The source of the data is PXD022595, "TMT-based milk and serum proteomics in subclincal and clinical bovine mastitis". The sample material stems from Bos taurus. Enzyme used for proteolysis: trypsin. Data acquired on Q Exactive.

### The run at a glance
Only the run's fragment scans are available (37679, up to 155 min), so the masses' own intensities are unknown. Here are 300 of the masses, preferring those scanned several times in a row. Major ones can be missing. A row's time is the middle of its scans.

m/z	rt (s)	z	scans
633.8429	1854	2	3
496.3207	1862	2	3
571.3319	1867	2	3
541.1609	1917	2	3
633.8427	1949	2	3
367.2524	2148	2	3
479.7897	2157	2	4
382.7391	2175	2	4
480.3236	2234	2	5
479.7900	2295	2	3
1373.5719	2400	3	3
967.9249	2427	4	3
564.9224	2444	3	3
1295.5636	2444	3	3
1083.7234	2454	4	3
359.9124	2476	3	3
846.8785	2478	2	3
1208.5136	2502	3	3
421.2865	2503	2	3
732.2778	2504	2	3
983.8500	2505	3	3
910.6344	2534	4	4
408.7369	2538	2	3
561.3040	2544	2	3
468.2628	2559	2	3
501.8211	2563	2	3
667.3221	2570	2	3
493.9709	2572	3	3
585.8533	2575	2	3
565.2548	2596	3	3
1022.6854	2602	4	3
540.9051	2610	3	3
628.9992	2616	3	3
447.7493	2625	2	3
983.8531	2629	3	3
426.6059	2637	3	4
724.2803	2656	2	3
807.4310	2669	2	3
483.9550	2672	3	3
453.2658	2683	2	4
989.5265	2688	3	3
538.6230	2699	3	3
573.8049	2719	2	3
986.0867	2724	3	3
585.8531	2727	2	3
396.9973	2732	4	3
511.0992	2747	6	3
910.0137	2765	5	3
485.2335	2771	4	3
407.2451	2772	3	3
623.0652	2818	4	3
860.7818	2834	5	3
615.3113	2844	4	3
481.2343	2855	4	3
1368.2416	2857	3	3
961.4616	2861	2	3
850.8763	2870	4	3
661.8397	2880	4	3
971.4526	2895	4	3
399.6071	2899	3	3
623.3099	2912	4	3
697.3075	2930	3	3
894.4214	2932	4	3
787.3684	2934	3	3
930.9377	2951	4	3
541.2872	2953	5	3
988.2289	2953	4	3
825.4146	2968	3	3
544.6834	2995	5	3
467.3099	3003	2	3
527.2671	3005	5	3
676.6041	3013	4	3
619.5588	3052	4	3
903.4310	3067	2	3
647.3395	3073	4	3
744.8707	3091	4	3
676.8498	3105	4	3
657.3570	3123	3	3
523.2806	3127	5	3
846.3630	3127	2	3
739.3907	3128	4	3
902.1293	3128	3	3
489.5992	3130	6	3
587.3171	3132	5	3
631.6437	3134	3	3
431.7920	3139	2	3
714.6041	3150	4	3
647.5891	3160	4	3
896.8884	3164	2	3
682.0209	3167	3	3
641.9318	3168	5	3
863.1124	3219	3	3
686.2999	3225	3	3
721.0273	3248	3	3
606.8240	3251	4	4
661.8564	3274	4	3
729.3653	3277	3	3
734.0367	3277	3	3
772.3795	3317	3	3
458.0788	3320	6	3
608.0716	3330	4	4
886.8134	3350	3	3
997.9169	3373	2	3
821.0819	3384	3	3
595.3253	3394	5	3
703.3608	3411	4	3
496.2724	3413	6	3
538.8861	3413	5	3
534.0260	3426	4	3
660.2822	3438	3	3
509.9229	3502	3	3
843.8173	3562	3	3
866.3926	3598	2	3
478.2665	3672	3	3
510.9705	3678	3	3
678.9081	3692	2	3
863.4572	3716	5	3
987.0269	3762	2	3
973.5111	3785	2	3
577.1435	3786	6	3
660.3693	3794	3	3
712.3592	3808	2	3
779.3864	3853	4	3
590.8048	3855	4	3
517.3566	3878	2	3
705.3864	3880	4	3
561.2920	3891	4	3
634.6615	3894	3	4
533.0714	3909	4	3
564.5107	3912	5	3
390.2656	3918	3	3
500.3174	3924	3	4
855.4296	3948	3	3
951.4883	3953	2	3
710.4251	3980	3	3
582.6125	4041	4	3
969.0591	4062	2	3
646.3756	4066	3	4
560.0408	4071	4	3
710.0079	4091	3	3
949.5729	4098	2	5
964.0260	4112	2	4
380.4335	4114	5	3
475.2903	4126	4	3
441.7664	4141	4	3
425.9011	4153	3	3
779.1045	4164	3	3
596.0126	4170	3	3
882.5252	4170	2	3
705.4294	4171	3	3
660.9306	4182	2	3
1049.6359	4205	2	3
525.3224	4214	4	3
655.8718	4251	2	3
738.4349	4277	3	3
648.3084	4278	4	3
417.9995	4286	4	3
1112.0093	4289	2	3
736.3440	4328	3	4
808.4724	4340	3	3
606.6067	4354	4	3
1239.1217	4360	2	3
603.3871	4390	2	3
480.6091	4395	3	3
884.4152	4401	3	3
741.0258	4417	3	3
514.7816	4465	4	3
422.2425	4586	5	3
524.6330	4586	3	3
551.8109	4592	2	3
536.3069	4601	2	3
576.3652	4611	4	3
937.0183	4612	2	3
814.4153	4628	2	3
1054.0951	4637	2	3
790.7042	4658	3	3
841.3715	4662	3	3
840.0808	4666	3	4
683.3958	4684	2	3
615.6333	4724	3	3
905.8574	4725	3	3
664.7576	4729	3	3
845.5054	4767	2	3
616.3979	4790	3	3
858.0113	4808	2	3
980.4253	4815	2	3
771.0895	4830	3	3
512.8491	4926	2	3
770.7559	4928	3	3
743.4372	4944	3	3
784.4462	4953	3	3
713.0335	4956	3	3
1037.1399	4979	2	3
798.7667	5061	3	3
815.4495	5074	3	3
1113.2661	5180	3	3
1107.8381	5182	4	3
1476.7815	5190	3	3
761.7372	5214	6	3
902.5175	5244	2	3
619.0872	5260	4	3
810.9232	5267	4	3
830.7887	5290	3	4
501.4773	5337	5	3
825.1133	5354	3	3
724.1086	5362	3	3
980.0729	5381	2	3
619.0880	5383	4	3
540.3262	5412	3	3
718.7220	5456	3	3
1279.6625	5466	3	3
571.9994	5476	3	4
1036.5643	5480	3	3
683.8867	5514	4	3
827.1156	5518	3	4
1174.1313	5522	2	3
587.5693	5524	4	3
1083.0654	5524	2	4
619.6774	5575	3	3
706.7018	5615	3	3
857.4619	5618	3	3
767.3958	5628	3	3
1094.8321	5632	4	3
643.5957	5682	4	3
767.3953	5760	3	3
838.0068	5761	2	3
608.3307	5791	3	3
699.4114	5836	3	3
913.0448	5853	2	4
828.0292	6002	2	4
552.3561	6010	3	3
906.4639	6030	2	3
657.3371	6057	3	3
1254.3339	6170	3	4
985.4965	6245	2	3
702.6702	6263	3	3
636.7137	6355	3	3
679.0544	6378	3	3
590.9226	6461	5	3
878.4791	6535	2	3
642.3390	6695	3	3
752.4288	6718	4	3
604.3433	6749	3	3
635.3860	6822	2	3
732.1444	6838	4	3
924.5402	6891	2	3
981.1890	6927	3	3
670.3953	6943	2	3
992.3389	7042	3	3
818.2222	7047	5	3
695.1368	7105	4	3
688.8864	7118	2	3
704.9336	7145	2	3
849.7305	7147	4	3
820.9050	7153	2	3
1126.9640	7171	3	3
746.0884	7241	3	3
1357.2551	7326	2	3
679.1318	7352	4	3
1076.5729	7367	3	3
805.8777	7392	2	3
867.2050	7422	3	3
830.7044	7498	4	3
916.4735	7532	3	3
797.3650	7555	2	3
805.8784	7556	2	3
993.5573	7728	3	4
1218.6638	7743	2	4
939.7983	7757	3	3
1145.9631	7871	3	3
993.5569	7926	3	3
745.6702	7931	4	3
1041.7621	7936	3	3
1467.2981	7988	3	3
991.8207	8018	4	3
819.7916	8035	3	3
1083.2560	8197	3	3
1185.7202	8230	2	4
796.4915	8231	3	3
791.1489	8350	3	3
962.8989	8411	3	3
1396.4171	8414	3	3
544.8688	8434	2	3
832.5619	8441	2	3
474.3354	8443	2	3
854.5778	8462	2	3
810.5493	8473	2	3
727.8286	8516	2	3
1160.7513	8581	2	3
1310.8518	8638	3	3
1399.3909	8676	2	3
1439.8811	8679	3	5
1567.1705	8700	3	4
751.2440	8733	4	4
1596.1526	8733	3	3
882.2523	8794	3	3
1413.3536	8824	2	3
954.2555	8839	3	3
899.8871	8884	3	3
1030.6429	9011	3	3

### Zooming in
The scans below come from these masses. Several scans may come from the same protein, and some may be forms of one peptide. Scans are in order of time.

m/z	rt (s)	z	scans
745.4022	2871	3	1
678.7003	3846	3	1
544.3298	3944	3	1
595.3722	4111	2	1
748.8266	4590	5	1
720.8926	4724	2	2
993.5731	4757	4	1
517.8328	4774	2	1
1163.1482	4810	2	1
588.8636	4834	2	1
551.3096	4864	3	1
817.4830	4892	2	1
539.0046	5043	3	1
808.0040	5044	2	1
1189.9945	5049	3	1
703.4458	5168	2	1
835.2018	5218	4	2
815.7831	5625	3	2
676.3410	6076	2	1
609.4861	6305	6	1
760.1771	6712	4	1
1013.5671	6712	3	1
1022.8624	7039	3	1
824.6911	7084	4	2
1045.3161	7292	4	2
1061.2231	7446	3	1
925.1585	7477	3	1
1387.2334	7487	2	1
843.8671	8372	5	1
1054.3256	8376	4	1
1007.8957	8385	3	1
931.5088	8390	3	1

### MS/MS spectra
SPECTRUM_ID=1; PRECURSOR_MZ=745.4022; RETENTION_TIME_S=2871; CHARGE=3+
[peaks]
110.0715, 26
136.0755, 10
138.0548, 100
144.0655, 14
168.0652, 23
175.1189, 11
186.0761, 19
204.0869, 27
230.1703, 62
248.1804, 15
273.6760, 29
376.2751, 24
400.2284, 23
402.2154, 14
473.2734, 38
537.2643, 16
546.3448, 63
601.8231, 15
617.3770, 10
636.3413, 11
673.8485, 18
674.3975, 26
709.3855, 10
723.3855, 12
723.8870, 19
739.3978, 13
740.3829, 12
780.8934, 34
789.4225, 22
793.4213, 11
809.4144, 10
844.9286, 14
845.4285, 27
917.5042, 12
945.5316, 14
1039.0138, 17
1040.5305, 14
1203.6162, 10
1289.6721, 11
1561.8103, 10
Putative peptide: [+229.1629]-GDK[+229.1629]GEP[+15.9949]GSSGVDGAP[+15.9949]GK[+229.1629] (medium)
Fragment annotation:
ion	m/z
cleaved tag	230.1703
y3++	273.6760
y1+	376.2751
b2+	402.2154
b5++	473.2734
y3+	546.3448
b8++	601.8231
y4+	617.3770
b9-H2O++	636.3413
b10++	673.8485
y5+	674.3975
b11++	723.3855
b11++ isotope	723.8870
p-H2O+++	739.3978
b12++	780.8934
y6+	789.4225
b13++	809.4144
b14++	844.9286
b14++ isotope	845.4285
b5+	945.5316
b9+	1289.6721

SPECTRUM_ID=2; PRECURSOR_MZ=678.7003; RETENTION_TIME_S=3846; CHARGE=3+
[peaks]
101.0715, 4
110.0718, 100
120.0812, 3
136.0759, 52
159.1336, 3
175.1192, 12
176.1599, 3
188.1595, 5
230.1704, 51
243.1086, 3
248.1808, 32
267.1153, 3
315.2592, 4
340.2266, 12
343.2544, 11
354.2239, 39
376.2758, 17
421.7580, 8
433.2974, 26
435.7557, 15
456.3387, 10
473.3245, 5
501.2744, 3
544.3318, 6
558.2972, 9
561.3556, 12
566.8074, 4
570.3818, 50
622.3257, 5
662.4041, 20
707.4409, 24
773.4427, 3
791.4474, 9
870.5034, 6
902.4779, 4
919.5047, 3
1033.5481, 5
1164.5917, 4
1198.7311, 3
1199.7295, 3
Putative peptide: [+229.1629]-LINHYMNQETQGK[+229.1629] (high)
Fragment annotation:
ion	m/z
imm Q	101.0715
imm H	110.0718
imm Y	136.0759
cleaved tag	230.1704
int. NQ	243.1086
a1+	315.2592
b1+	343.2544
b4++	354.2239
y1+	376.2758
y2+	433.2974
b5++	435.7557
b2+	456.3387
b6++	501.2744
y3-NH3+	544.3318
b7++	558.2972
y3+	561.3556
b3+	570.3818
b8++	622.3257
y4+	662.4041
b4+	707.4409
y5-H2O+	773.4427
y5+	791.4474
b5+	870.5034
y6-NH3+	902.4779
y6+	919.5047
y7+	1033.5481
y8+	1164.5917

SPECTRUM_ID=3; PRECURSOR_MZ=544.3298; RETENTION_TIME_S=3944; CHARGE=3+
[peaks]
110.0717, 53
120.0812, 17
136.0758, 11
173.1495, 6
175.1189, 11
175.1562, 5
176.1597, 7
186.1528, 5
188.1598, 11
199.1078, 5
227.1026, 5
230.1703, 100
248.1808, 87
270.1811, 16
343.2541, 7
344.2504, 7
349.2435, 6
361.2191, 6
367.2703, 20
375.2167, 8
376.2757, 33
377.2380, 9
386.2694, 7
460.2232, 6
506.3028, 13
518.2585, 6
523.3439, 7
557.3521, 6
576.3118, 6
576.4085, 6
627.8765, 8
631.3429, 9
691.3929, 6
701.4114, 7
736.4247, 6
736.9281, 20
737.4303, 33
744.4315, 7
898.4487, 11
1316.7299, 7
Putative peptide: [+229.1629]-FASTFDK[+229.1629]K[+229.1629] (fairly high)
Fragment annotation:
ion	m/z
imm F	120.0812
cleaved tag	230.1703
a1+	349.2435
y2++	367.2703
y1+	376.2757
b1+	377.2380
y7++	627.8765
b6+	898.4487

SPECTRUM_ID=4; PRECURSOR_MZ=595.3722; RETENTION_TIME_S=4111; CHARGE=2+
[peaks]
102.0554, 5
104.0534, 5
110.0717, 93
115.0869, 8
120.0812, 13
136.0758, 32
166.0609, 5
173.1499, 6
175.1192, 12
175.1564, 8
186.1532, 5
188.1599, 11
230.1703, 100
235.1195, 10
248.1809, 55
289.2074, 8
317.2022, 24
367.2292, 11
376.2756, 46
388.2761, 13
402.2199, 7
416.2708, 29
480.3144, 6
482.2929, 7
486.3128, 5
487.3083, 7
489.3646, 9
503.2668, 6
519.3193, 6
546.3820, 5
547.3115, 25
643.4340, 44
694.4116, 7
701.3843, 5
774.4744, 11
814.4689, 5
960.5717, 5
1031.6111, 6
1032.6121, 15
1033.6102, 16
Putative peptide: [+229.1629]-SVMPGLK[+229.1629] (high)
Fragment annotation:
ion	m/z
imm M	104.0534
cleaved tag	230.1703
a1+	289.2074
b1+	317.2022
y1+	376.2756
a2+	388.2761
b2+	416.2708
y2+	489.3646
a3+	519.3193
y3+	546.3820
b3+	547.3115
y4+	643.4340
b5+	701.3843
y5+	774.4744
b6+	814.4689

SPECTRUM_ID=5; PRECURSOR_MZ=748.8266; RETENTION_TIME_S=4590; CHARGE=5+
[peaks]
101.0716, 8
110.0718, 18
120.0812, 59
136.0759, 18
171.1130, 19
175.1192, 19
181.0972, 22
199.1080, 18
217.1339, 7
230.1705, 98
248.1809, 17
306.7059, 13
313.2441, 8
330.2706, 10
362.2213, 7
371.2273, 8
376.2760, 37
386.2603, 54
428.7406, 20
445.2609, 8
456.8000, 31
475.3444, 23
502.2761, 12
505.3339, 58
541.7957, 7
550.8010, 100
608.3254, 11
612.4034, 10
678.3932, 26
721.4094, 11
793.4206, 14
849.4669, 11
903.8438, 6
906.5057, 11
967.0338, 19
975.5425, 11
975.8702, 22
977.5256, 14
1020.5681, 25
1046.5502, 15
Putative peptide: FK[+229.1629]PTLSQQQK[+229.1629]YPEK[+229.1629]QDTVIDGSFIVR (low); FK[+229.1629]PTLSQQQK[+229.1629]YPEK[+229.1629]QDTVLDGSFIVR (low)
I/L variants: identical fragment masses.
Fragment annotation, assuming the first:
ion	m/z
imm Q	101.0716
imm F	120.0812
imm Y	136.0759
y1+	175.1192
cleaved tag	230.1705
b2+	505.3339
y6+	678.3932
y7+	793.4206
y19+++	903.8438
y8+	906.5057
y15++	967.0338
y21+++	975.5425
y21+++ isotope	975.8702

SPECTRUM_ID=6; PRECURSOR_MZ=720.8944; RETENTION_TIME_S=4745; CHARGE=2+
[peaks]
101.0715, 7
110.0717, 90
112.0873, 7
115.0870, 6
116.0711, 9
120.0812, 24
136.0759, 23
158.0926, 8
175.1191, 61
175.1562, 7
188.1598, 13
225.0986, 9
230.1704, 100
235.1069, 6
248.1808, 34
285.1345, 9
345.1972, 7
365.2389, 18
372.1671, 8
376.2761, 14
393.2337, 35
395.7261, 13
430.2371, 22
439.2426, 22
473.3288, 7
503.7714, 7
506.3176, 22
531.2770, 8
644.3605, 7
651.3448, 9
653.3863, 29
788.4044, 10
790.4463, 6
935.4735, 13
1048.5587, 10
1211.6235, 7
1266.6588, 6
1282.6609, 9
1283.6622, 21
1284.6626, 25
Putative peptide: [+229.1629]-YIFHSFIER (high)
Fragment annotation:
ion	m/z
imm H	110.0717
imm R-NH3	112.0873
imm F	120.0812
imm Y	136.0759
y1-NH3+	158.0926
y1+	175.1191
int. HS	225.0986
cleaved tag	230.1704
int. SF	235.1069
int. FH	285.1345
a1+	365.2389
int. FHS	372.1671
b1+	393.2337
b4++	395.7261
b5-H2O++	430.2371
b5++	439.2426
b6-H2O++	503.7714
b2+	506.3176
y5+	651.3448
b3+	653.3863
y6+	788.4044
b4+	790.4463
y7+	935.4735
y8+	1048.5587

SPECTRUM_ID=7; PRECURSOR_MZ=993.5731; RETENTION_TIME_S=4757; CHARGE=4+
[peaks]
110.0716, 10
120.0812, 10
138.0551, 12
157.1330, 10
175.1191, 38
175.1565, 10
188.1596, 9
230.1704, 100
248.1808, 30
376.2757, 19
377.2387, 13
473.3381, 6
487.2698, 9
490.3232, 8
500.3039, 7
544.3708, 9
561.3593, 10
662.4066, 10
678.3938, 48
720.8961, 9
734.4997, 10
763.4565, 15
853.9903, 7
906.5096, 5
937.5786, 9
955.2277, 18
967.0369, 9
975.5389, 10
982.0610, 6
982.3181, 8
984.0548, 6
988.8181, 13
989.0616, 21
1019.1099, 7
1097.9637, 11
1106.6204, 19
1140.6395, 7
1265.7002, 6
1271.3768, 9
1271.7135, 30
Putative peptide: [+229.1629]-FK[+229.1629]PTLSQQQK[+229.1629]YPEK[+229.1629]QDTVIDGSFIVR isolated at M+2 (low); [+229.1629]-FK[+229.1629]PTLSQQQK[+229.1629]YPEK[+229.1629]QDTVLDGSFIVR isolated at M+2 (low)
I/L variants: identical fragment masses.
Fragment annotation, assuming the first:
ion	m/z
imm F	120.0812
y1+	175.1191
cleaved tag	230.1704
b1+	377.2387
y6+	678.3938
b2+	734.4997
y13++	853.9903
y8+	906.5096
b10++	937.5786
b16+++	955.2277
y15++	967.0369
y21+++	975.5389
p-NH3++++	988.8181
p-NH3++++ isotope	989.0616
b11++	1019.1099
b20+++	1097.9637
y10+	1106.6204

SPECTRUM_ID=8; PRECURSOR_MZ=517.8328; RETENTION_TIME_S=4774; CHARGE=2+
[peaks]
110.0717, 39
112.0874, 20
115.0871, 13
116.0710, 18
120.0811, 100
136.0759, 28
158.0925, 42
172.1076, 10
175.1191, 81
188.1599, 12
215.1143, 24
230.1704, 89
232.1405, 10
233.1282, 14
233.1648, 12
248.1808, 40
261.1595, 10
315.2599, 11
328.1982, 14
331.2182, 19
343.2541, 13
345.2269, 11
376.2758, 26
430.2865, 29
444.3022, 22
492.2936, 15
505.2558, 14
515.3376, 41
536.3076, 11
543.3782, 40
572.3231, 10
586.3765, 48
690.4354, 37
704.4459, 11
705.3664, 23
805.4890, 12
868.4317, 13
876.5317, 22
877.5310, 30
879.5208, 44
Putative peptide: [+229.1629]-TVLFLGR (high)
Fragment annotation:
ion	m/z
imm R-NH3	112.0874
imm F	120.0811
y1-NH3+	158.0925
y1+	175.1191
y2-NH3+	215.1143
cleaved tag	230.1704
y2+	232.1405
int. LF-CO	233.1648
int. LF	261.1595
y3-NH3+	328.1982
b1+	331.2182
y3+	345.2269
b2+	430.2865
y4+	492.2936
b4+	690.4354
y6+	704.4459

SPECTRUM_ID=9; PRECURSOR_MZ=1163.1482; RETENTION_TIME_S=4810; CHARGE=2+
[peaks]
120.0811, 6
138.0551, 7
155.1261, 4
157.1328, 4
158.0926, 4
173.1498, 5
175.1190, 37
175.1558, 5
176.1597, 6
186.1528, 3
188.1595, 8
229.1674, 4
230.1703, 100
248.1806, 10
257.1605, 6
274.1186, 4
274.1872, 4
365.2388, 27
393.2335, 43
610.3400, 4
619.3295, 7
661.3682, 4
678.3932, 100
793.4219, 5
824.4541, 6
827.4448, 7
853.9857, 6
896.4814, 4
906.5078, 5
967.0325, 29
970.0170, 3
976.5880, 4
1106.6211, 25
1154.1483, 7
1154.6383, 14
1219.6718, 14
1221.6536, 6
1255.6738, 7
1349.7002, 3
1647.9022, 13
Putative peptide: [+229.1629]-YPEK[+229.1629]QDTVIDGSFIVR (low); [+229.1629]-YPEK[+229.1629]QDTVLDGSFIVR (low)
I/L variants: identical fragment masses.
Fragment annotation, assuming the first:
ion	m/z
imm F	120.0811
y1-NH3+	158.0926
y1+	175.1190
cleaved tag	230.1703
y2-NH3+	257.1605
y2+	274.1872
a1+	365.2388
b1+	393.2335
b3+	619.3295
y6-NH3+	661.3682
y6+	678.3932
y7+	793.4219
b10++	824.4541
int. PEK[+229.1629]QD	827.4448
y13++	853.9857
b12++	896.4814
y8+	906.5078
y15++	967.0325
b13++	970.0170
b4+	976.5880
y10+	1106.6211
p-H2O++	1154.1483
p-NH3++	1154.6383
b6+	1219.6718
y11+	1221.6536
y12+	1349.7002
b10+	1647.9022

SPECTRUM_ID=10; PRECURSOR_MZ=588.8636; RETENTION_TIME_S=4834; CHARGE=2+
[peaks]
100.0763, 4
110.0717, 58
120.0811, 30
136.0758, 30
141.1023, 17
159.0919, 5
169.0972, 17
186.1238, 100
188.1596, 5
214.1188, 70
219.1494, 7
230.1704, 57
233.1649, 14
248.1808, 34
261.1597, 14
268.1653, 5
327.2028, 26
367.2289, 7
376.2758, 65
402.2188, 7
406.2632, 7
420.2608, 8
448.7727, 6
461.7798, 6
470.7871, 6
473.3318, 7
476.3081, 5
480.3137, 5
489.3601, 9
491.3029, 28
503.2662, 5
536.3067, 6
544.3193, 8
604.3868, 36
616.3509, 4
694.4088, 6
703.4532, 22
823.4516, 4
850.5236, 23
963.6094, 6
Putative peptide: NVIFVIDK[+229.1629] (high)
Fragment annotation:
ion	m/z
imm F	120.0811
a2+	186.1238
b2+	214.1188
cleaved tag	230.1704
int. IF-CO	233.1649
int. IF	261.1597
b3+	327.2028
y1+	376.2758
y2+	491.3029
y3+	604.3868
y4+	703.4532
y5+	850.5236
y6+	963.6094

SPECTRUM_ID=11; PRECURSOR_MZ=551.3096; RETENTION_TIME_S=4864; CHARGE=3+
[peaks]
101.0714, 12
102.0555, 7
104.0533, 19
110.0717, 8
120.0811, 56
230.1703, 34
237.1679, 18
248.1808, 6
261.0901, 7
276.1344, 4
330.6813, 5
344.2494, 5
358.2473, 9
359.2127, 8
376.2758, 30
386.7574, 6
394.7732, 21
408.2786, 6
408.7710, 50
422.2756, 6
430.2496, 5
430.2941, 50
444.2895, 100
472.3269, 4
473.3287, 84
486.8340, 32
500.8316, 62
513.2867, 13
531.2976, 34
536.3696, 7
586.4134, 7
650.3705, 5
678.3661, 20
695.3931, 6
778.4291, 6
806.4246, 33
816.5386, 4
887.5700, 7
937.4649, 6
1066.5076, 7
Putative peptide: [+229.1629]-EATFQMELPK[+229.1629] (high)
Fragment annotation:
ion	m/z
imm Q	101.0714
imm E	102.0555
imm M	104.0533
imm F	120.0811
cleaved tag	230.1703
y2++	237.1679
int. ME	261.0901
int. FQ	276.1344
b1+	359.2127
y1+	376.2758
b2+	430.2496
y2+	473.3287
b3-H2O+	513.2867
b3+	531.2976
y3+	586.4134
a4+	650.3705
b4+	678.3661
a5+	778.4291
b5+	806.4246
b6+	937.4649
b7+	1066.5076

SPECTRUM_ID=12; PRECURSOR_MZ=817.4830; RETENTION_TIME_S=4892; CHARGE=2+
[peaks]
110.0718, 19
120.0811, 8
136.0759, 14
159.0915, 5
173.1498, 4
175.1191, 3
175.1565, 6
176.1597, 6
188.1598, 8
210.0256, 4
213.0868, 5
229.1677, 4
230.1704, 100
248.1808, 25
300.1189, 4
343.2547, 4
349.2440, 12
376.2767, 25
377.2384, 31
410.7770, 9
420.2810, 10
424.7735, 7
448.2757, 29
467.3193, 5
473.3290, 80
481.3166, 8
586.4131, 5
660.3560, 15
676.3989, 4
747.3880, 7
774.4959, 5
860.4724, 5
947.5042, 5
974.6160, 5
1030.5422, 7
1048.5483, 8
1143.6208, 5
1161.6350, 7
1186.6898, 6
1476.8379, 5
Putative peptide: [+229.1629]-FAPDSLSTIPK[+229.1629] (high)
Fragment annotation:
ion	m/z
imm F	120.0811
int. PD	213.0868
cleaved tag	230.1704
int. PDS	300.1189
a1+	349.2440
y1+	376.2767
b1+	377.2384
a2+	420.2810
b2+	448.2757
y2+	473.3290
y3+	586.4131
b4+	660.3560
b5+	747.3880
y5+	774.4959
b6+	860.4724
b7+	947.5042
y7+	974.6160
b8-H2O+	1030.5422
b8+	1048.5483
b9-H2O+	1143.6208
b9+	1161.6350
y9+	1186.6898

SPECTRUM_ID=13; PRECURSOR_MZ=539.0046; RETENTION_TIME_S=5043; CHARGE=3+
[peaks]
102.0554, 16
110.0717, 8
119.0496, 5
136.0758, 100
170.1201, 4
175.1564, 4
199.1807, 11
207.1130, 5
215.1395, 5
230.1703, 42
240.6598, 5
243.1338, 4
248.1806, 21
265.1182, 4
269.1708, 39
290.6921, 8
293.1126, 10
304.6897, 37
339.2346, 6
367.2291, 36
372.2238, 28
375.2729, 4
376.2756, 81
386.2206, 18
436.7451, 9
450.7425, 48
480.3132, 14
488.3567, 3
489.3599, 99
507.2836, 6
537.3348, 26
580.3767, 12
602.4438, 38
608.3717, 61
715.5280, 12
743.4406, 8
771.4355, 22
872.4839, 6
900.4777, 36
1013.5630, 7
Putative peptide: [+229.1629]-HLGAYELLLK[+229.1629] (high)
Fragment annotation:
ion	m/z
imm E	102.0554
imm H	110.0717
imm Y	136.0758
int. EL-CO	215.1395
cleaved tag	230.1703
b2++	240.6598
int. EL	243.1338
int. YE-CO	265.1182
b3++	269.1708
int. YE	293.1126
b4++	304.6897
a1+	339.2346
b1+	367.2291
y1+	376.2756
b5++	386.2206
b6++	450.7425
b2+	480.3132
y2+	489.3599
b7++	507.2836
b3+	537.3348
a4+	580.3767
y3+	602.4438
b4+	608.3717
y4+	715.5280
a5+	743.4406
b5+	771.4355
a6+	872.4839
b6+	900.4777
b7+	1013.5630

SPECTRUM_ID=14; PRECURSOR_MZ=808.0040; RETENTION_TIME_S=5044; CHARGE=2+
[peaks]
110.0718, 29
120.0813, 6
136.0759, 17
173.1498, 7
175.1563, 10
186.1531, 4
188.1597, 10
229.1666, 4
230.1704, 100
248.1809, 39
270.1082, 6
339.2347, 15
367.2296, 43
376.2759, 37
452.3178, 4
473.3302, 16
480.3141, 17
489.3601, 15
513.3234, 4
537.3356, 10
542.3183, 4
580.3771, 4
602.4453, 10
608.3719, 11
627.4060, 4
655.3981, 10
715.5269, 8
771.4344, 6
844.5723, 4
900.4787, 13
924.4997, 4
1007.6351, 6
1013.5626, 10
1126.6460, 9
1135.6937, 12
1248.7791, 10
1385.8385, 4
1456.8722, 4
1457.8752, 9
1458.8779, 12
The same neutral mass as scan 13, at another charge and at about the same time. The peaks in common include scan 13's b4+, b5+, b6+, b7+, y1+, y2+, y3+ and y4+.
Putative peptide: [+229.1629]-HLGAYELLLK[+229.1629] (high)
Fragment annotation:
ion	m/z
imm H	110.0718
imm Y	136.0759
cleaved tag	230.1704
a1+	339.2347
b1+	367.2296
y1+	376.2759
a2+	452.3178
b2+	480.3141
y2+	489.3601
b3+	537.3356
a4+	580.3771
y3+	602.4453
b4+	608.3719
y4+	715.5269
b5+	771.4344
y5+	844.5723
b6+	900.4787
y6+	1007.6351
b7+	1013.5626
b8+	1126.6460
y8+	1135.6937
y9+	1248.7791

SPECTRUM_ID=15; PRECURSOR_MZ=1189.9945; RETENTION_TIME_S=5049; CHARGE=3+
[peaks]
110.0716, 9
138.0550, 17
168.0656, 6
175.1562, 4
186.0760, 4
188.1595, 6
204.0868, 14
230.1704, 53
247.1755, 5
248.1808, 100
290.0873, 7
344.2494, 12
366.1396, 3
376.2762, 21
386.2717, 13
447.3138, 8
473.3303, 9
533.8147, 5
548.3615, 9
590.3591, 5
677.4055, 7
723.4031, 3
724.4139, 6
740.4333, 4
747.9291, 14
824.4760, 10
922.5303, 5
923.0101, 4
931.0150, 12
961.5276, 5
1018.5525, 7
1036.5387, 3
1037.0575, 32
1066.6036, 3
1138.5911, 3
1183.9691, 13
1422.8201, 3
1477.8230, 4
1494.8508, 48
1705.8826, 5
Putative peptide: [+229.1629]-RPQELVNLLSDPDQGVEVTGHFETAK[+229.1629]AR isolated at M+3 (low); [+229.1629]-RPQELVNLLSDPDQ[+0.9840]GVEVTGHFETAK[+229.1629]AR isolated at M+2 (very low)
A deamidated peptide is hard to tell from a heavier isotope of the unmodified one.
Fragment annotation, assuming the first:
ion	m/z
imm H	110.0716
cleaved tag	230.1704
b1+	386.2717
b7++	533.8147
b8++	590.3591
y11++	723.4031
b4+	740.4333
b11++	747.9291
b11-NH3+	1477.8230
b11+	1494.8508

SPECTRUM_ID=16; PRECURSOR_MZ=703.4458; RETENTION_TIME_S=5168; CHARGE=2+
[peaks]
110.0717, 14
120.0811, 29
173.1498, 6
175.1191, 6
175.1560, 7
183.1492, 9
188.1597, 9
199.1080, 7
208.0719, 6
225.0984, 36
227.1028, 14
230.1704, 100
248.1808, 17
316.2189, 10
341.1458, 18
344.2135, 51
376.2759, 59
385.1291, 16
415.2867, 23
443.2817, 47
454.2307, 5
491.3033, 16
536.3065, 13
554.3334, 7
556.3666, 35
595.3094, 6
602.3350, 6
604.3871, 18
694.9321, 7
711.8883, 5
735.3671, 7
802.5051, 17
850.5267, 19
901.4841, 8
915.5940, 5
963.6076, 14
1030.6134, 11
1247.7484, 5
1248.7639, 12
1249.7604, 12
Relative to scan 10, this peptide measures about 229.16 Da heavier. Shared peaks include scan 10's y1+, y2+, y3+, y5+ and y6+. Moved by the same mass: scan 10's b2+ to 443.2817, b3+ to 556.3666.
Putative peptide: [+229.1629]-NVIFVIDK[+229.1629] (high)
Fragment annotation:
ion	m/z
imm F	120.0811
cleaved tag	230.1704
a1+	316.2189
b1+	344.2135
y1+	376.2759
a2+	415.2867
b2+	443.2817
y2+	491.3033
b3+	556.3666
y3+	604.3871
p-NH3++	694.9321
b5+	802.5051
y5+	850.5267
b6+	915.5940
y6+	963.6076
b7+	1030.6134

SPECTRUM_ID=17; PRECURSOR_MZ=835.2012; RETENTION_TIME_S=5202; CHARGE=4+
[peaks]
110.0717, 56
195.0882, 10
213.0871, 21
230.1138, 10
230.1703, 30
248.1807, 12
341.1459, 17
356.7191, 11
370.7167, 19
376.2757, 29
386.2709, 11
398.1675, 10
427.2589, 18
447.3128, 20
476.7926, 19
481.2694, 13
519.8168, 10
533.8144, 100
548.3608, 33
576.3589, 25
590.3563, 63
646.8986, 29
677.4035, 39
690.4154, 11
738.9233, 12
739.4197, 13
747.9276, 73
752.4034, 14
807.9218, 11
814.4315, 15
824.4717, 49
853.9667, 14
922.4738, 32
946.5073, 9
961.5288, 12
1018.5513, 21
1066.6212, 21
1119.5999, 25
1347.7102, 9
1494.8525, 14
Putative peptide: [+229.1629]-RPQELVNLLSDPDQGVEVTGHFETAK[+229.1629] (high)
Fragment annotation:
ion	m/z
imm H	110.0717
int. GH	195.0882
int. DP	213.0871
cleaved tag	230.1703
int. PDQ	341.1459
b4++	370.7167
y1+	376.2757
b1+	386.2709
int. PDQG	398.1675
b5++	427.2589
y2+	447.3128
b6++	476.7926
y6++	481.2694
b7++	533.8144
y3+	548.3608
b8++	590.3563
b9++	646.8986
y4+	677.4035
b10++	690.4154
b11-H2O++	738.9233
b11-NH3++	739.4197
b11++	747.9276
y12++	752.4034
y13-NH3++	807.9218
y5+	824.4717
b13++	853.9667
y15++	922.4738
b15++	946.5073
y6+	961.5288
y7+	1018.5513
b7+	1066.6212
y8+	1119.5999
y10+	1347.7102
b11+	1494.8525

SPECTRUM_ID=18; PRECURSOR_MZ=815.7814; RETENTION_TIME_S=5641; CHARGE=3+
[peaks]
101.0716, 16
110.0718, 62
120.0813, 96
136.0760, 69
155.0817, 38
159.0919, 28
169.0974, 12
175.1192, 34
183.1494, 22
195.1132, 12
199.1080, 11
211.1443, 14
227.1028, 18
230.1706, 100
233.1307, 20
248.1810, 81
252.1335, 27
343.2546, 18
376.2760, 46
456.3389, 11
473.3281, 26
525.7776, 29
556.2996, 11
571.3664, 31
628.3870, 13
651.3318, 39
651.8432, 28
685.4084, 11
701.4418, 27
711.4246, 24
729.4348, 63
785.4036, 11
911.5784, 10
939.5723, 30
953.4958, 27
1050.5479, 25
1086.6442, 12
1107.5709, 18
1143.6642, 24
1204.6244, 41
Putative peptide: [+229.1629]-LLN[+0.9840]GTPLFGPPGPPAAASPFHR isolated at M+1 (fairly high)
Fragment annotation:
ion	m/z
imm H	110.0718
imm F	120.0813
int. GP	155.0817
int. PA	169.0974
y1+	175.1192
int. PL-CO	183.1494
int. PP	195.1132
int. TP	199.1080
int. PL	211.1443
cleaved tag	230.1706
int. GPP	252.1335
b1+	343.2546
b2+	456.3389
y10++	525.7776
y4+	556.2996
b3+	571.3664
b4+	628.3870
a5+	701.4418
b5-H2O+	711.4246
b5+	729.4348
y7+	785.4036
a7+	911.5784
b7+	939.5723
y9+	953.4958
y10+	1050.5479
b8+	1086.6442
y11+	1107.5709
b9+	1143.6642
y12+	1204.6244

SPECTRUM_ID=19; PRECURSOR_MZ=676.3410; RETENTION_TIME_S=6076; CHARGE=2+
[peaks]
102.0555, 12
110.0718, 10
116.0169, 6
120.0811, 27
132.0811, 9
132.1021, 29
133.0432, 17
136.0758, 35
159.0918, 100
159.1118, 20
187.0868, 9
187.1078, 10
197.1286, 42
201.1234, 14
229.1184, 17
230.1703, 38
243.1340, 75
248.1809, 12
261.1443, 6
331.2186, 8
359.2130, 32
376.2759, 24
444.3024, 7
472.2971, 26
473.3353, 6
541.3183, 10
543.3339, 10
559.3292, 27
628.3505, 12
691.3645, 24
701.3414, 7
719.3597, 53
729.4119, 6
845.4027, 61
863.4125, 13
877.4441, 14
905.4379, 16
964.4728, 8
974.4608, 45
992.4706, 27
Putative peptide: [+229.1629]-EISC[+57.0215]WSVEL (high)
Fragment annotation:
ion	m/z
imm E	102.0555
y1+	132.1021
imm C(cam)	133.0432
imm W	159.0918
int. SV-CO	159.1118
int. SV	187.1078
int. IS	201.1234
int. VE	229.1184
cleaved tag	230.1703
y2-H2O+	243.1340
y2+	261.1443
a1+	331.2186
b1+	359.2130
a2+	444.3024
b2+	472.2971
b3-H2O+	541.3183
b3+	559.3292
a4+	691.3645
b4+	719.3597
a5+	877.4441
b5+	905.4379
a6+	964.4728
b6-H2O+	974.4608
b6+	992.4706

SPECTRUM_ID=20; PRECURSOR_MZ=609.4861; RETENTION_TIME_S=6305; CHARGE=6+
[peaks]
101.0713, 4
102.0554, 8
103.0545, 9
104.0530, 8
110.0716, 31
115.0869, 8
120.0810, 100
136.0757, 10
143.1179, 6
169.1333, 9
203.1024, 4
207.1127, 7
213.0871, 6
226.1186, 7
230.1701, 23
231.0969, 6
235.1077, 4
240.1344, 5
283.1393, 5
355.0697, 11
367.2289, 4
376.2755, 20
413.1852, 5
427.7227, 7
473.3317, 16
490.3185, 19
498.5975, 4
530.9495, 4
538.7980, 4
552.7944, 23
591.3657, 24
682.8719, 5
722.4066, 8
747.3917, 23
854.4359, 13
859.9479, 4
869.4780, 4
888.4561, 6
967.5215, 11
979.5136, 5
Putative peptide: [+229.1629]-HLQMDIHIFEPQGISFLETESTFMTNK[+229.1629] (high)
Fragment annotation:
ion	m/z
imm Q	101.0713
imm E	102.0554
imm M	104.0530
imm H	110.0716
imm F	120.0810
int. ET-CO	203.1024
int. SF-CO	207.1127
int. ET-H2O	213.0871
int. PQ	226.1186
cleaved tag	230.1701
int. ET	231.0969
int. SF	235.1077
int. PQG	283.1393
b1+	367.2289
y1+	376.2755
b5++	427.7227
y2+	490.3185
b10+++	498.5975
b11+++	530.9495
b7++	552.7944
y3+	591.3657
b9++	682.8719
y4+	722.4066
b10++	747.3917
b5+	854.4359
b12++	859.9479
y5+	869.4780
b13++	888.4561
b6+	967.5215
b15-H2O++	979.5136

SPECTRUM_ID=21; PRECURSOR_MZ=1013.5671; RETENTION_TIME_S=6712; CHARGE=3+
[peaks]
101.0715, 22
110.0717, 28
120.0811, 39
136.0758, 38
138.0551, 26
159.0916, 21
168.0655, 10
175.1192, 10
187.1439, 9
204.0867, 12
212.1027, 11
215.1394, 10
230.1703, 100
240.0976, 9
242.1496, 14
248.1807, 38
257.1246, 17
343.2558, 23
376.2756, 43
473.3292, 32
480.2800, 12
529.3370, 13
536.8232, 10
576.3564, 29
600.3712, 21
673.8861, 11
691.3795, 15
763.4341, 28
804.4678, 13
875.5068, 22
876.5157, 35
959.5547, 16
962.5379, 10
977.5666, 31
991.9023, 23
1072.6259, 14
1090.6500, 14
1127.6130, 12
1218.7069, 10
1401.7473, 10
Putative peptide: [+229.1629]-LWAYLTIQQLLEQM[+15.9949]VSALDAEK[+229.1629] isolated at M+1 (high)
Fragment annotation:
ion	m/z
imm Q	101.0715
imm Y	136.0758
imm W	159.0916
int. LT-CO	187.1439
int. LT	215.1394
cleaved tag	230.1703
int. IQ	242.1496
int. QQ	257.1246
b1+	343.2558
y1+	376.2756
b2+	529.3370
y3+	576.3564
b3+	600.3712
y4+	691.3795
b4+	763.4341
y5+	804.4678
y6+	875.5068
b5+	876.5157
b6-H2O+	959.5547
y7+	962.5379
b6+	977.5666
p-CH4SO+++	991.9023
b7+	1090.6500
b8+	1218.7069
y11-CH4SO+	1401.7473

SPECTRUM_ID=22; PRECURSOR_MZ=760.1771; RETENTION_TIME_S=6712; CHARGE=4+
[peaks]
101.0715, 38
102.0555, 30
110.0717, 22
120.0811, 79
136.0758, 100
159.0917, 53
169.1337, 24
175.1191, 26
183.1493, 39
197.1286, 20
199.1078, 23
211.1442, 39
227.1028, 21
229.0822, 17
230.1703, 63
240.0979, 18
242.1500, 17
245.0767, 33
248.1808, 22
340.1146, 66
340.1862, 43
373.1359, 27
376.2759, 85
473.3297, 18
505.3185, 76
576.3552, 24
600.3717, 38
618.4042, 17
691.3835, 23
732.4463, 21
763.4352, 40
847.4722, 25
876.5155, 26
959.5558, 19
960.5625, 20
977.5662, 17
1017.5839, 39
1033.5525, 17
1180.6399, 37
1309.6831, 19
Putative peptide: [+229.1629]-LWAYLTIQQLLEQM[+15.9949]VSALDAEK[+229.1629] (fairly high)
Fragment annotation:
ion	m/z
imm Q	101.0715
imm E	102.0555
imm Y	136.0758
imm W	159.0917
cleaved tag	230.1703
y1+	376.2759
y2+	505.3185
y3+	576.3552
b3+	600.3717
y4+	691.3835
b4+	763.4352
b5+	876.5155
b6-H2O+	959.5558
b6-H2O+ isotope	960.5625
b6+	977.5662

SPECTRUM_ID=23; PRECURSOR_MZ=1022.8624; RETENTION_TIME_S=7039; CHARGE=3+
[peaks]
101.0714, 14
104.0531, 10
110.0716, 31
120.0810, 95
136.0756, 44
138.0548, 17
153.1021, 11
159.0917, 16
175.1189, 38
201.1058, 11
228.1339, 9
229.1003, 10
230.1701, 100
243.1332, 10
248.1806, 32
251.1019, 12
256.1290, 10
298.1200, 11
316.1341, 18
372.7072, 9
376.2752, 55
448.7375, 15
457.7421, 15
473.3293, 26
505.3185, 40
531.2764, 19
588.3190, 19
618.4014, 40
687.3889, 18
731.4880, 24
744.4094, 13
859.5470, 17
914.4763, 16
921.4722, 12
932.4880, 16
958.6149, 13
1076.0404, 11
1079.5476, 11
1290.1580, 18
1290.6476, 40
Putative peptide: SYATGIQAQGGTNINDAMLMAVQLLEK[+229.1629] (fairly high)
Fragment annotation:
ion	m/z
imm Q	101.0714
imm M	104.0531
imm Y	136.0756
cleaved tag	230.1701
b2+	251.1019
y1+	376.2752
y2+	505.3185
y3+	618.4014
y4+	731.4880
y5+	859.5470
y6+	958.6149

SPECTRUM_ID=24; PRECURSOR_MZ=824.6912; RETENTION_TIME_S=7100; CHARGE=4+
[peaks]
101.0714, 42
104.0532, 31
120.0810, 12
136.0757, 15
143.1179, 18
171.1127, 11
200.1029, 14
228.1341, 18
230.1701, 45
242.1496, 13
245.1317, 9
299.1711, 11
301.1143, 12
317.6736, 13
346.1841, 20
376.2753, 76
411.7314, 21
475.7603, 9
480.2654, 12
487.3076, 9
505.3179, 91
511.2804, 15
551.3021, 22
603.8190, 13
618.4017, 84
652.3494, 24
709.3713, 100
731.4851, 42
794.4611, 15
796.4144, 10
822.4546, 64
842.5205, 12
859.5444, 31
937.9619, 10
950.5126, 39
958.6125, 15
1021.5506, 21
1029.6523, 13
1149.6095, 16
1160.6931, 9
Compared with scan 23, the neutral mass is about 229.17 Da heavier. Shared peaks include scan 23's y1+, y2+, y3+, y4+, y5+ and y6+. Shifted by that mass: scan 23's b2+ to 480.2654.
Putative peptide: [+229.1629]-SYATGIQAQGGTNINDAMLMAVQLLEK[+229.1629] (high)
Fragment annotation:
ion	m/z
imm Q	101.0714
imm M	104.0532
imm Y	136.0757
int. GI-CO	143.1179
int. GI	171.1127
int. QA	200.1029
int. NI	228.1341
cleaved tag	230.1701
int. IQ	242.1496
int. ML	245.1317
int. GIQ	299.1711
int. NDA	301.1143
y1+	376.2753
b2+	480.2654
y2-H2O+	487.3076
y2+	505.3179
b3+	551.3021
y3+	618.4017
b4+	652.3494
b5+	709.3713
y4+	731.4851
a6+	794.4611
b6+	822.4546
y5-NH3+	842.5205
y5+	859.5444
b7+	950.5126
y6+	958.6125
b8+	1021.5506
y7+	1029.6523
b9+	1149.6095
y8+	1160.6931

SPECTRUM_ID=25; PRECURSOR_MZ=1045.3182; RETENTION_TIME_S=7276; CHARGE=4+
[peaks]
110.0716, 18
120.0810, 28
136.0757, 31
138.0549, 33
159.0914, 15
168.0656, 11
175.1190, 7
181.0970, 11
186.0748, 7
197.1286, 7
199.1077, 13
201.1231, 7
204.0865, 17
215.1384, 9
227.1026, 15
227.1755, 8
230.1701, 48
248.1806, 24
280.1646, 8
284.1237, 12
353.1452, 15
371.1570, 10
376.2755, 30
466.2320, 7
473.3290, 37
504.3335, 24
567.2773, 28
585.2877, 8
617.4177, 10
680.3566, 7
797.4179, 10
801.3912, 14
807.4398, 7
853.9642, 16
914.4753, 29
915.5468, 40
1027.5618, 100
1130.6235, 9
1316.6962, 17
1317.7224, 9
Putative peptide: [+229.1629]-ANQEELLPEGSITLIILLTDGDPTVGETNPSNIQK[+229.1629] (fairly high)
Fragment annotation:
ion	m/z
cleaved tag	230.1701
int. PEG	284.1237
int. PEGS	371.1570
y1+	376.2755
y2+	504.3335
int. PEGSIT	585.2877
y3+	617.4177
b5+	801.3912
y13++	807.4398
b6+	914.4753
y6+	915.5468
b7+	1027.5618
y8+	1130.6235
y10+	1316.6962

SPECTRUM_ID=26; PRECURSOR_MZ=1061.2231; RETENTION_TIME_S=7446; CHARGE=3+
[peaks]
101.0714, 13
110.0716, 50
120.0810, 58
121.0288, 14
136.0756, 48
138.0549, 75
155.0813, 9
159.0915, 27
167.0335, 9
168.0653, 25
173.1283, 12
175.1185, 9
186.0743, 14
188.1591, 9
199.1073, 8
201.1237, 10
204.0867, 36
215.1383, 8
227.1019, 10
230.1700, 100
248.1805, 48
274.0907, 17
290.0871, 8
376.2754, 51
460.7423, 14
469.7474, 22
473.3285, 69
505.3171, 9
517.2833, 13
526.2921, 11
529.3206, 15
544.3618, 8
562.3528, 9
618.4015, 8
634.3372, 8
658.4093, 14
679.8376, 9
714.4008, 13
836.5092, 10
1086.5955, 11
Putative peptide: [+229.1629]-AIN[+0.9840]GQHSLFC[+57.0215]LGFGFDVSYAFLEK[+229.1629] isolated at M+2 (medium)
Fragment annotation:
ion	m/z
imm Q	101.0714
imm H	110.0716
imm F	120.0810
imm Y	136.0756
cleaved tag	230.1700
y1+	376.2754
b7-H2O++	460.7423
b7++	469.7474
y2+	505.3171
b8-H2O++	517.2833
b8++	526.2921
b3+	529.3206
y3+	618.4015
b10++	679.8376
b5+	714.4008
y5+	836.5092
y7+	1086.5955

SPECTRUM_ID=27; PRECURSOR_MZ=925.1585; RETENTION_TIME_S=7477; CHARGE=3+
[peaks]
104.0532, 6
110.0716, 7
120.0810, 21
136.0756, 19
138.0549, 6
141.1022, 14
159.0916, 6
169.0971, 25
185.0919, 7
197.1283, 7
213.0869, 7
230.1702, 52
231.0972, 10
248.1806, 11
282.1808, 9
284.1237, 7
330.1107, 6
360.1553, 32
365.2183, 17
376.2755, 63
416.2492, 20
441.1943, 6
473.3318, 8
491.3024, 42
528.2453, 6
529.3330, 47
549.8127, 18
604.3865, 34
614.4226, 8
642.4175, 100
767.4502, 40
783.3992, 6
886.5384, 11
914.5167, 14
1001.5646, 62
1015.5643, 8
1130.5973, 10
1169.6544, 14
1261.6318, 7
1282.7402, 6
Putative peptide: [+229.1629]-WLIPFDPALTEMDTFYLDK[+229.1629] (high)
Fragment annotation:
ion	m/z
imm M	104.0532
imm F	120.0810
imm Y	136.0756
int. PA-CO	141.1022
imm W	159.0916
int. PA	169.0971
int. DP-CO	185.0919
int. DP	213.0869
cleaved tag	230.1702
int. TE	231.0972
int. PAL	282.1808
int. DPA	284.1237
int. PFD	360.1553
y1+	376.2755
b1+	416.2492
y2+	491.3024
int. PFDPA	528.2453
b2+	529.3330
y3+	604.3865
a3+	614.4226
b3+	642.4175
y4+	767.4502
b5+	886.5384
y5+	914.5167
b6+	1001.5646
y6+	1015.5643
y7+	1130.5973
b8+	1169.6544
y8+	1261.6318
b9+	1282.7402

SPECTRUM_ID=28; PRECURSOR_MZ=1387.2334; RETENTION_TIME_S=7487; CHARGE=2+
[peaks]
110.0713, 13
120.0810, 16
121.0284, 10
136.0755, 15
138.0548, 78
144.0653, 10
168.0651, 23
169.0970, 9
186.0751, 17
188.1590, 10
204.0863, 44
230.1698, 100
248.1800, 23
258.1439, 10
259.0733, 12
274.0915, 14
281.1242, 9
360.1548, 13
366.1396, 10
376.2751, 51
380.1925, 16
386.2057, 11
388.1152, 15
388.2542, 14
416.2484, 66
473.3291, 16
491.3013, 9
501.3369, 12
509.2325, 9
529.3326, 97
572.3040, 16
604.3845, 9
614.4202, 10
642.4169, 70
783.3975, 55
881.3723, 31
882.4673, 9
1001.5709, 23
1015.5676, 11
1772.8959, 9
Same neutral mass as scan 27, in a different charge state and at about the same time. Shared peaks include scan 27's b1+, b2+, b3+, b6+, y1+, y2+, y3+ and y6+.
Putative peptide: [+229.1629]-WLIPFDPALTEMDTFYLDK[+229.1629] (fairly high)
Fragment annotation:
ion	m/z
imm F	120.0810
imm Y	136.0755
int. PA	169.0970
cleaved tag	230.1698
int. PFD	360.1548
y1+	376.2751
a1+	388.2542
b1+	416.2484
y2+	491.3013
a2+	501.3369
b2+	529.3326
y3+	604.3845
a3+	614.4202
b3+	642.4169
b6+	1001.5709
y6+	1015.5676
y13+	1772.8959

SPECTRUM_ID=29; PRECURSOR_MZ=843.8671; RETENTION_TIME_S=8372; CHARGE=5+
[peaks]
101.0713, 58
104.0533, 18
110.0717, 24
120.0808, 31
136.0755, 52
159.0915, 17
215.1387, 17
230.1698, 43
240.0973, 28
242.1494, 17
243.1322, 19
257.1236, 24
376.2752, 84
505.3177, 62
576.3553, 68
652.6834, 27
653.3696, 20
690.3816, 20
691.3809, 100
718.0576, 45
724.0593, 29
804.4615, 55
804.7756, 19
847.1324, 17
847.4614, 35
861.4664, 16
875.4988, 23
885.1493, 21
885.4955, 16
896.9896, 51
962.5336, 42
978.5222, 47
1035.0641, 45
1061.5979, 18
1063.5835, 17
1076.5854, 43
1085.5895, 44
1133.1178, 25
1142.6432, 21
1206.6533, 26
Putative peptide: [+229.1629]-YIFHSFIERLWAYLTIQQLLEQMVSALDAEK[+229.1629] isolated at M+1 (medium); [+229.1629]-YIFHSFIERLWAYLTIQ[+0.9840]QLLEQMVSALDAEK[+229.1629] (very low)
A deamidated peptide is hard to tell from a heavier isotope of the unmodified one.
Fragment annotation, assuming the first:
ion	m/z
imm Q	101.0713
imm M	104.0533
imm H	110.0717
imm F	120.0808
imm Y	136.0755
imm W	159.0915
int. LT	215.1387
cleaved tag	230.1698
int. IQ	242.1494
int. IE	243.1322
int. QQ	257.1236
y1+	376.2752
y2+	505.3177
y3+	576.3553
b13+++	652.6834
b14+++	690.3816
y4+	691.3809
b15+++	724.0593
y5+	804.4615
b18+++	847.1324
b18+++ isotope	847.4614
b11++	861.4664
y6+	875.4988
b12++	896.9896
y7+	962.5336
b13++	978.5222
b14++	1035.0641
y8+	1061.5979
b15-H2O++	1076.5854
b15++	1085.5895
b16-H2O++	1133.1178

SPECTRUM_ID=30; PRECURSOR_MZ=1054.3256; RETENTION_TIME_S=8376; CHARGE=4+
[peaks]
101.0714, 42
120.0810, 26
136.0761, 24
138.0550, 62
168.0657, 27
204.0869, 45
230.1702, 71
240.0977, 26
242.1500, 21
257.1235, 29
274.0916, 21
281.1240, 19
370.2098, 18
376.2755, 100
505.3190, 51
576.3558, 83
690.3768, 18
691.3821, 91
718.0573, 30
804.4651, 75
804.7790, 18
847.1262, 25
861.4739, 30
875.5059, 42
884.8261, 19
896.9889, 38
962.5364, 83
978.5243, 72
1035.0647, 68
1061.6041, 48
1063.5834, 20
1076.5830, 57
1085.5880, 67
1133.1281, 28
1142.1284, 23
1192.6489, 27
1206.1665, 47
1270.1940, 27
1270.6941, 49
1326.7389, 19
Against scan 22, this peptide measures about 1176.59 Da heavier. Recurring here: that scan's y1+, y2+, y3+ and y4+.
Putative peptide: [+229.1629]-YIFHSFIERLWAYLTIQQLLEQMVSALDAEK[+229.1629] (high)
Fragment annotation:
ion	m/z
imm Q	101.0714
imm F	120.0810
imm Y	136.0761
cleaved tag	230.1702
int. IQ	242.1500
int. QQ	257.1235
int. IQQ	370.2098
y1+	376.2755
y2+	505.3190
y3+	576.3558
b14+++	690.3768
y4+	691.3821
y5+	804.4651
b18+++	847.1262
b11++	861.4739
y6+	875.5059
b19+++	884.8261
b12++	896.9889
y7+	962.5364
b13++	978.5243
b14++	1035.0647
y8+	1061.6041
b15-H2O++	1076.5830
b15++	1085.5880
b16-H2O++	1133.1281
b16++	1142.1284
y9+	1192.6489
b17++	1206.1665
b18++	1270.1940
b18++ isotope	1270.6941
b19++	1326.7389

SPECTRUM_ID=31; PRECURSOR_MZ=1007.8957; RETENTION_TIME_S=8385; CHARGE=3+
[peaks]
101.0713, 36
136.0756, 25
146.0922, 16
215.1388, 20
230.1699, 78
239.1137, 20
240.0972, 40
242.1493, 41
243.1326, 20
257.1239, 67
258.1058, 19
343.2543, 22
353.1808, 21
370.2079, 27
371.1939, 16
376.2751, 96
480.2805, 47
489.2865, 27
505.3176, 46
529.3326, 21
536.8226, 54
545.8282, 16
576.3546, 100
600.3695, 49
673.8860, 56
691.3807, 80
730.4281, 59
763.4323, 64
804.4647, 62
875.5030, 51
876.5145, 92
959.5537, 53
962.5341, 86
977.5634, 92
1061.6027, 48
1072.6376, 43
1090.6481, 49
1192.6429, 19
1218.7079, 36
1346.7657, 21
Against scan 22, the neutral mass is about 16.01 Da lighter. Shared peaks include that scan's b3+, b4+, b5+, b6+, y1+, y2+, y3+ and y4+.
Putative peptide: [+229.1629]-LWAYLTIQQLLEQMVSALDAEK[+229.1629] (high)
Fragment annotation:
ion	m/z
imm Q	101.0713
imm Y	136.0756
int. LT	215.1388
cleaved tag	230.1699
int. EQ-H2O	240.0972
int. IQ	242.1493
int. LE	243.1326
int. QQ	257.1239
int. EQ	258.1058
b1+	343.2543
int. LEQ-H2O	353.1808
int. IQQ	370.2079
int. LEQ	371.1939
y1+	376.2751
y2+	505.3176
b2+	529.3326
y3+	576.3546
b3+	600.3695
y4+	691.3807
b4+	763.4323
y5+	804.4647
y6+	875.5030
b5+	876.5145
b6-H2O+	959.5537
y7+	962.5341
b6+	977.5634
y8+	1061.6027
b7-H2O+	1072.6376
b7+	1090.6481
y9+	1192.6429
b8+	1218.7079
b9+	1346.7657

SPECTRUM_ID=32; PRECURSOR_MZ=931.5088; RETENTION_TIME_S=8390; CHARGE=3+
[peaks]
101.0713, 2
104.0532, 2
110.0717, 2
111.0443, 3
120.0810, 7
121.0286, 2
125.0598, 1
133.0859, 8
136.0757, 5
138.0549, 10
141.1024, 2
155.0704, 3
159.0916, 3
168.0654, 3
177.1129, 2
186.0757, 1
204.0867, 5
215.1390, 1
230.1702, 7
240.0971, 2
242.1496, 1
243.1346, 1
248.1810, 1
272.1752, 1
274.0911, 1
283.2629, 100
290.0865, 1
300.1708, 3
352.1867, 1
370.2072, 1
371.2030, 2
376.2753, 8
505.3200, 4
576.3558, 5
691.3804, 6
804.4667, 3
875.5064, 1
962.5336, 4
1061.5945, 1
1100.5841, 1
Relative to scan 31, the neutral mass is about 229.16 Da lighter. Recurring here: that scan's y1+, y2+, y3+, y4+, y5+, y6+, y7+ and y8+. Moved by the same mass: scan 31's b2+ to 300.1708, b3+ to 371.2030.
Putative peptide: LWAYLTIQQLLEQMVSALDAEK[+229.1629] (fairly high)
Fragment annotation:
ion	m/z
imm Q	101.0713
imm M	104.0532
imm Y	136.0757
imm W	159.0916
cleaved tag	230.1702
a2+	272.1752
b2+	300.1708
int. IQQ	370.2072
b3+	371.2030
y1+	376.2753
y2+	505.3200
y3+	576.3558
y4+	691.3804
y5+	804.4667
y6+	875.5064
y7+	962.5336
y8+	1061.5945
b9-NH3+	1100.5841

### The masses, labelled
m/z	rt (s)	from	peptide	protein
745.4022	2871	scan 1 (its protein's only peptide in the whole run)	[+229.1629]-GDK[+229.1629]GEP[+15.9949]GSSGVDGAP[+15.9949]GK[+229.1629] (uncertain)	COL3A1, if the peptide is right (rests on one peptide)
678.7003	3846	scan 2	[+229.1629]-LINHYMNQETQGK[+229.1629]	SERPINA10
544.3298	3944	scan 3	[+229.1629]-FASTFDK[+229.1629]K[+229.1629]	SERPINA10
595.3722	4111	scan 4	[+229.1629]-SVMPGLK[+229.1629]	ITIH4
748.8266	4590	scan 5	FK[+229.1629]PTLSQQQK[+229.1629]YPEK[+229.1629]QDTVIDGSFIVR (I or L uncertain)	ITIH4
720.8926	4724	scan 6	[+229.1629]-YIFHSFIER	ITIH4
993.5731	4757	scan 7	[+229.1629]-FK[+229.1629]PTLSQQQK[+229.1629]YPEK[+229.1629]QDTVIDGSFIVR isolated at M+2 (I or L uncertain)	ITIH4
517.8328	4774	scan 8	[+229.1629]-TVLFLGR	SERPINA10
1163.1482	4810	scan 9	[+229.1629]-YPEK[+229.1629]QDTVIDGSFIVR (I or L uncertain)	ITIH4
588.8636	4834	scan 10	NVIFVIDK[+229.1629]	ITIH4
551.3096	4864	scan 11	[+229.1629]-EATFQMELPK[+229.1629]	ITIH4
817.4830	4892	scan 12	[+229.1629]-FAPDSLSTIPK[+229.1629]	ITIH4
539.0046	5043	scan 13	[+229.1629]-HLGAYELLLK[+229.1629]	ITIH4
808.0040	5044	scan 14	[+229.1629]-HLGAYELLLK[+229.1629]	ITIH4
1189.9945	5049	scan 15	[+229.1629]-RPQELVNLLSDPDQGVEVTGHFETAK[+229.1629]AR isolated at M+3 (only a guess)	ITIH4, if the peptide is right
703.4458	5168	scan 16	[+229.1629]-NVIFVIDK[+229.1629]	ITIH4
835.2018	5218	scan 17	[+229.1629]-RPQELVNLLSDPDQGVEVTGHFETAK[+229.1629]	ITIH4
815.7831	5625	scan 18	[+229.1629]-LLN[+0.9840]GTPLFGPPGPPAAASPFHR isolated at M+1	ITIH4
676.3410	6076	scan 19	[+229.1629]-EISC[+57.0215]WSVEL	ITIH4
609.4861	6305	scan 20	[+229.1629]-HLQMDIHIFEPQGISFLETESTFMTNK[+229.1629]	ITIH4
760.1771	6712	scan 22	[+229.1629]-LWAYLTIQQLLEQM[+15.9949]VSALDAEK[+229.1629]	ITIH4
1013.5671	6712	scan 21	[+229.1629]-LWAYLTIQQLLEQM[+15.9949]VSALDAEK[+229.1629] isolated at M+1	ITIH4
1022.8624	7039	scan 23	SYATGIQAQGGTNINDAMLMAVQLLEK[+229.1629]	ITIH4
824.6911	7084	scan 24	[+229.1629]-SYATGIQAQGGTNINDAMLMAVQLLEK[+229.1629]	ITIH4
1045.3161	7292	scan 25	[+229.1629]-ANQEELLPEGSITLIILLTDGDPTVGETNPSNIQK[+229.1629]	a variant or close relative of ITIH4
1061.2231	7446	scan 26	[+229.1629]-AIN[+0.9840]GQHSLFC[+57.0215]LGFGFDVSYAFLEK[+229.1629] isolated at M+2 (uncertain)	ITIH4, if the peptide is right
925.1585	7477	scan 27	[+229.1629]-WLIPFDPALTEMDTFYLDK[+229.1629]	SERPINA10
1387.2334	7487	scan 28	[+229.1629]-WLIPFDPALTEMDTFYLDK[+229.1629]	SERPINA10
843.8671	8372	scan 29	[+229.1629]-YIFHSFIERLWAYLTIQQLLEQMVSALDAEK[+229.1629] isolated at M+1 (uncertain)	ITIH4
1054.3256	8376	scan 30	[+229.1629]-YIFHSFIERLWAYLTIQQLLEQMVSALDAEK[+229.1629]	ITIH4
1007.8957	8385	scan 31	[+229.1629]-LWAYLTIQQLLEQMVSALDAEK[+229.1629]	ITIH4
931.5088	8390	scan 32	LWAYLTIQQLLEQMVSALDAEK[+229.1629]	ITIH4

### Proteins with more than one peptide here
- Scans 2, 3, 8, 27 and 28: 4 peptides of SERPINA10 protein (SERPINA10, A5PJ69). These scans cover residues 212-224, 250-268, 283-290 and 439-445 of its 452 residues.
- Scans 4, 5, 6, 7, 9, 10, 11, 12, 13, 14, 16, 17, 18, 19, 20, 21, 22, 23, 24, 25, 29, 30, 31 and 32: 16 peptides of Inter-alpha-trypsin inhibitor heavy chain H4 (ITIH4, Q3T052) or of its close relatives. Scans 15 and 26 may belong here too.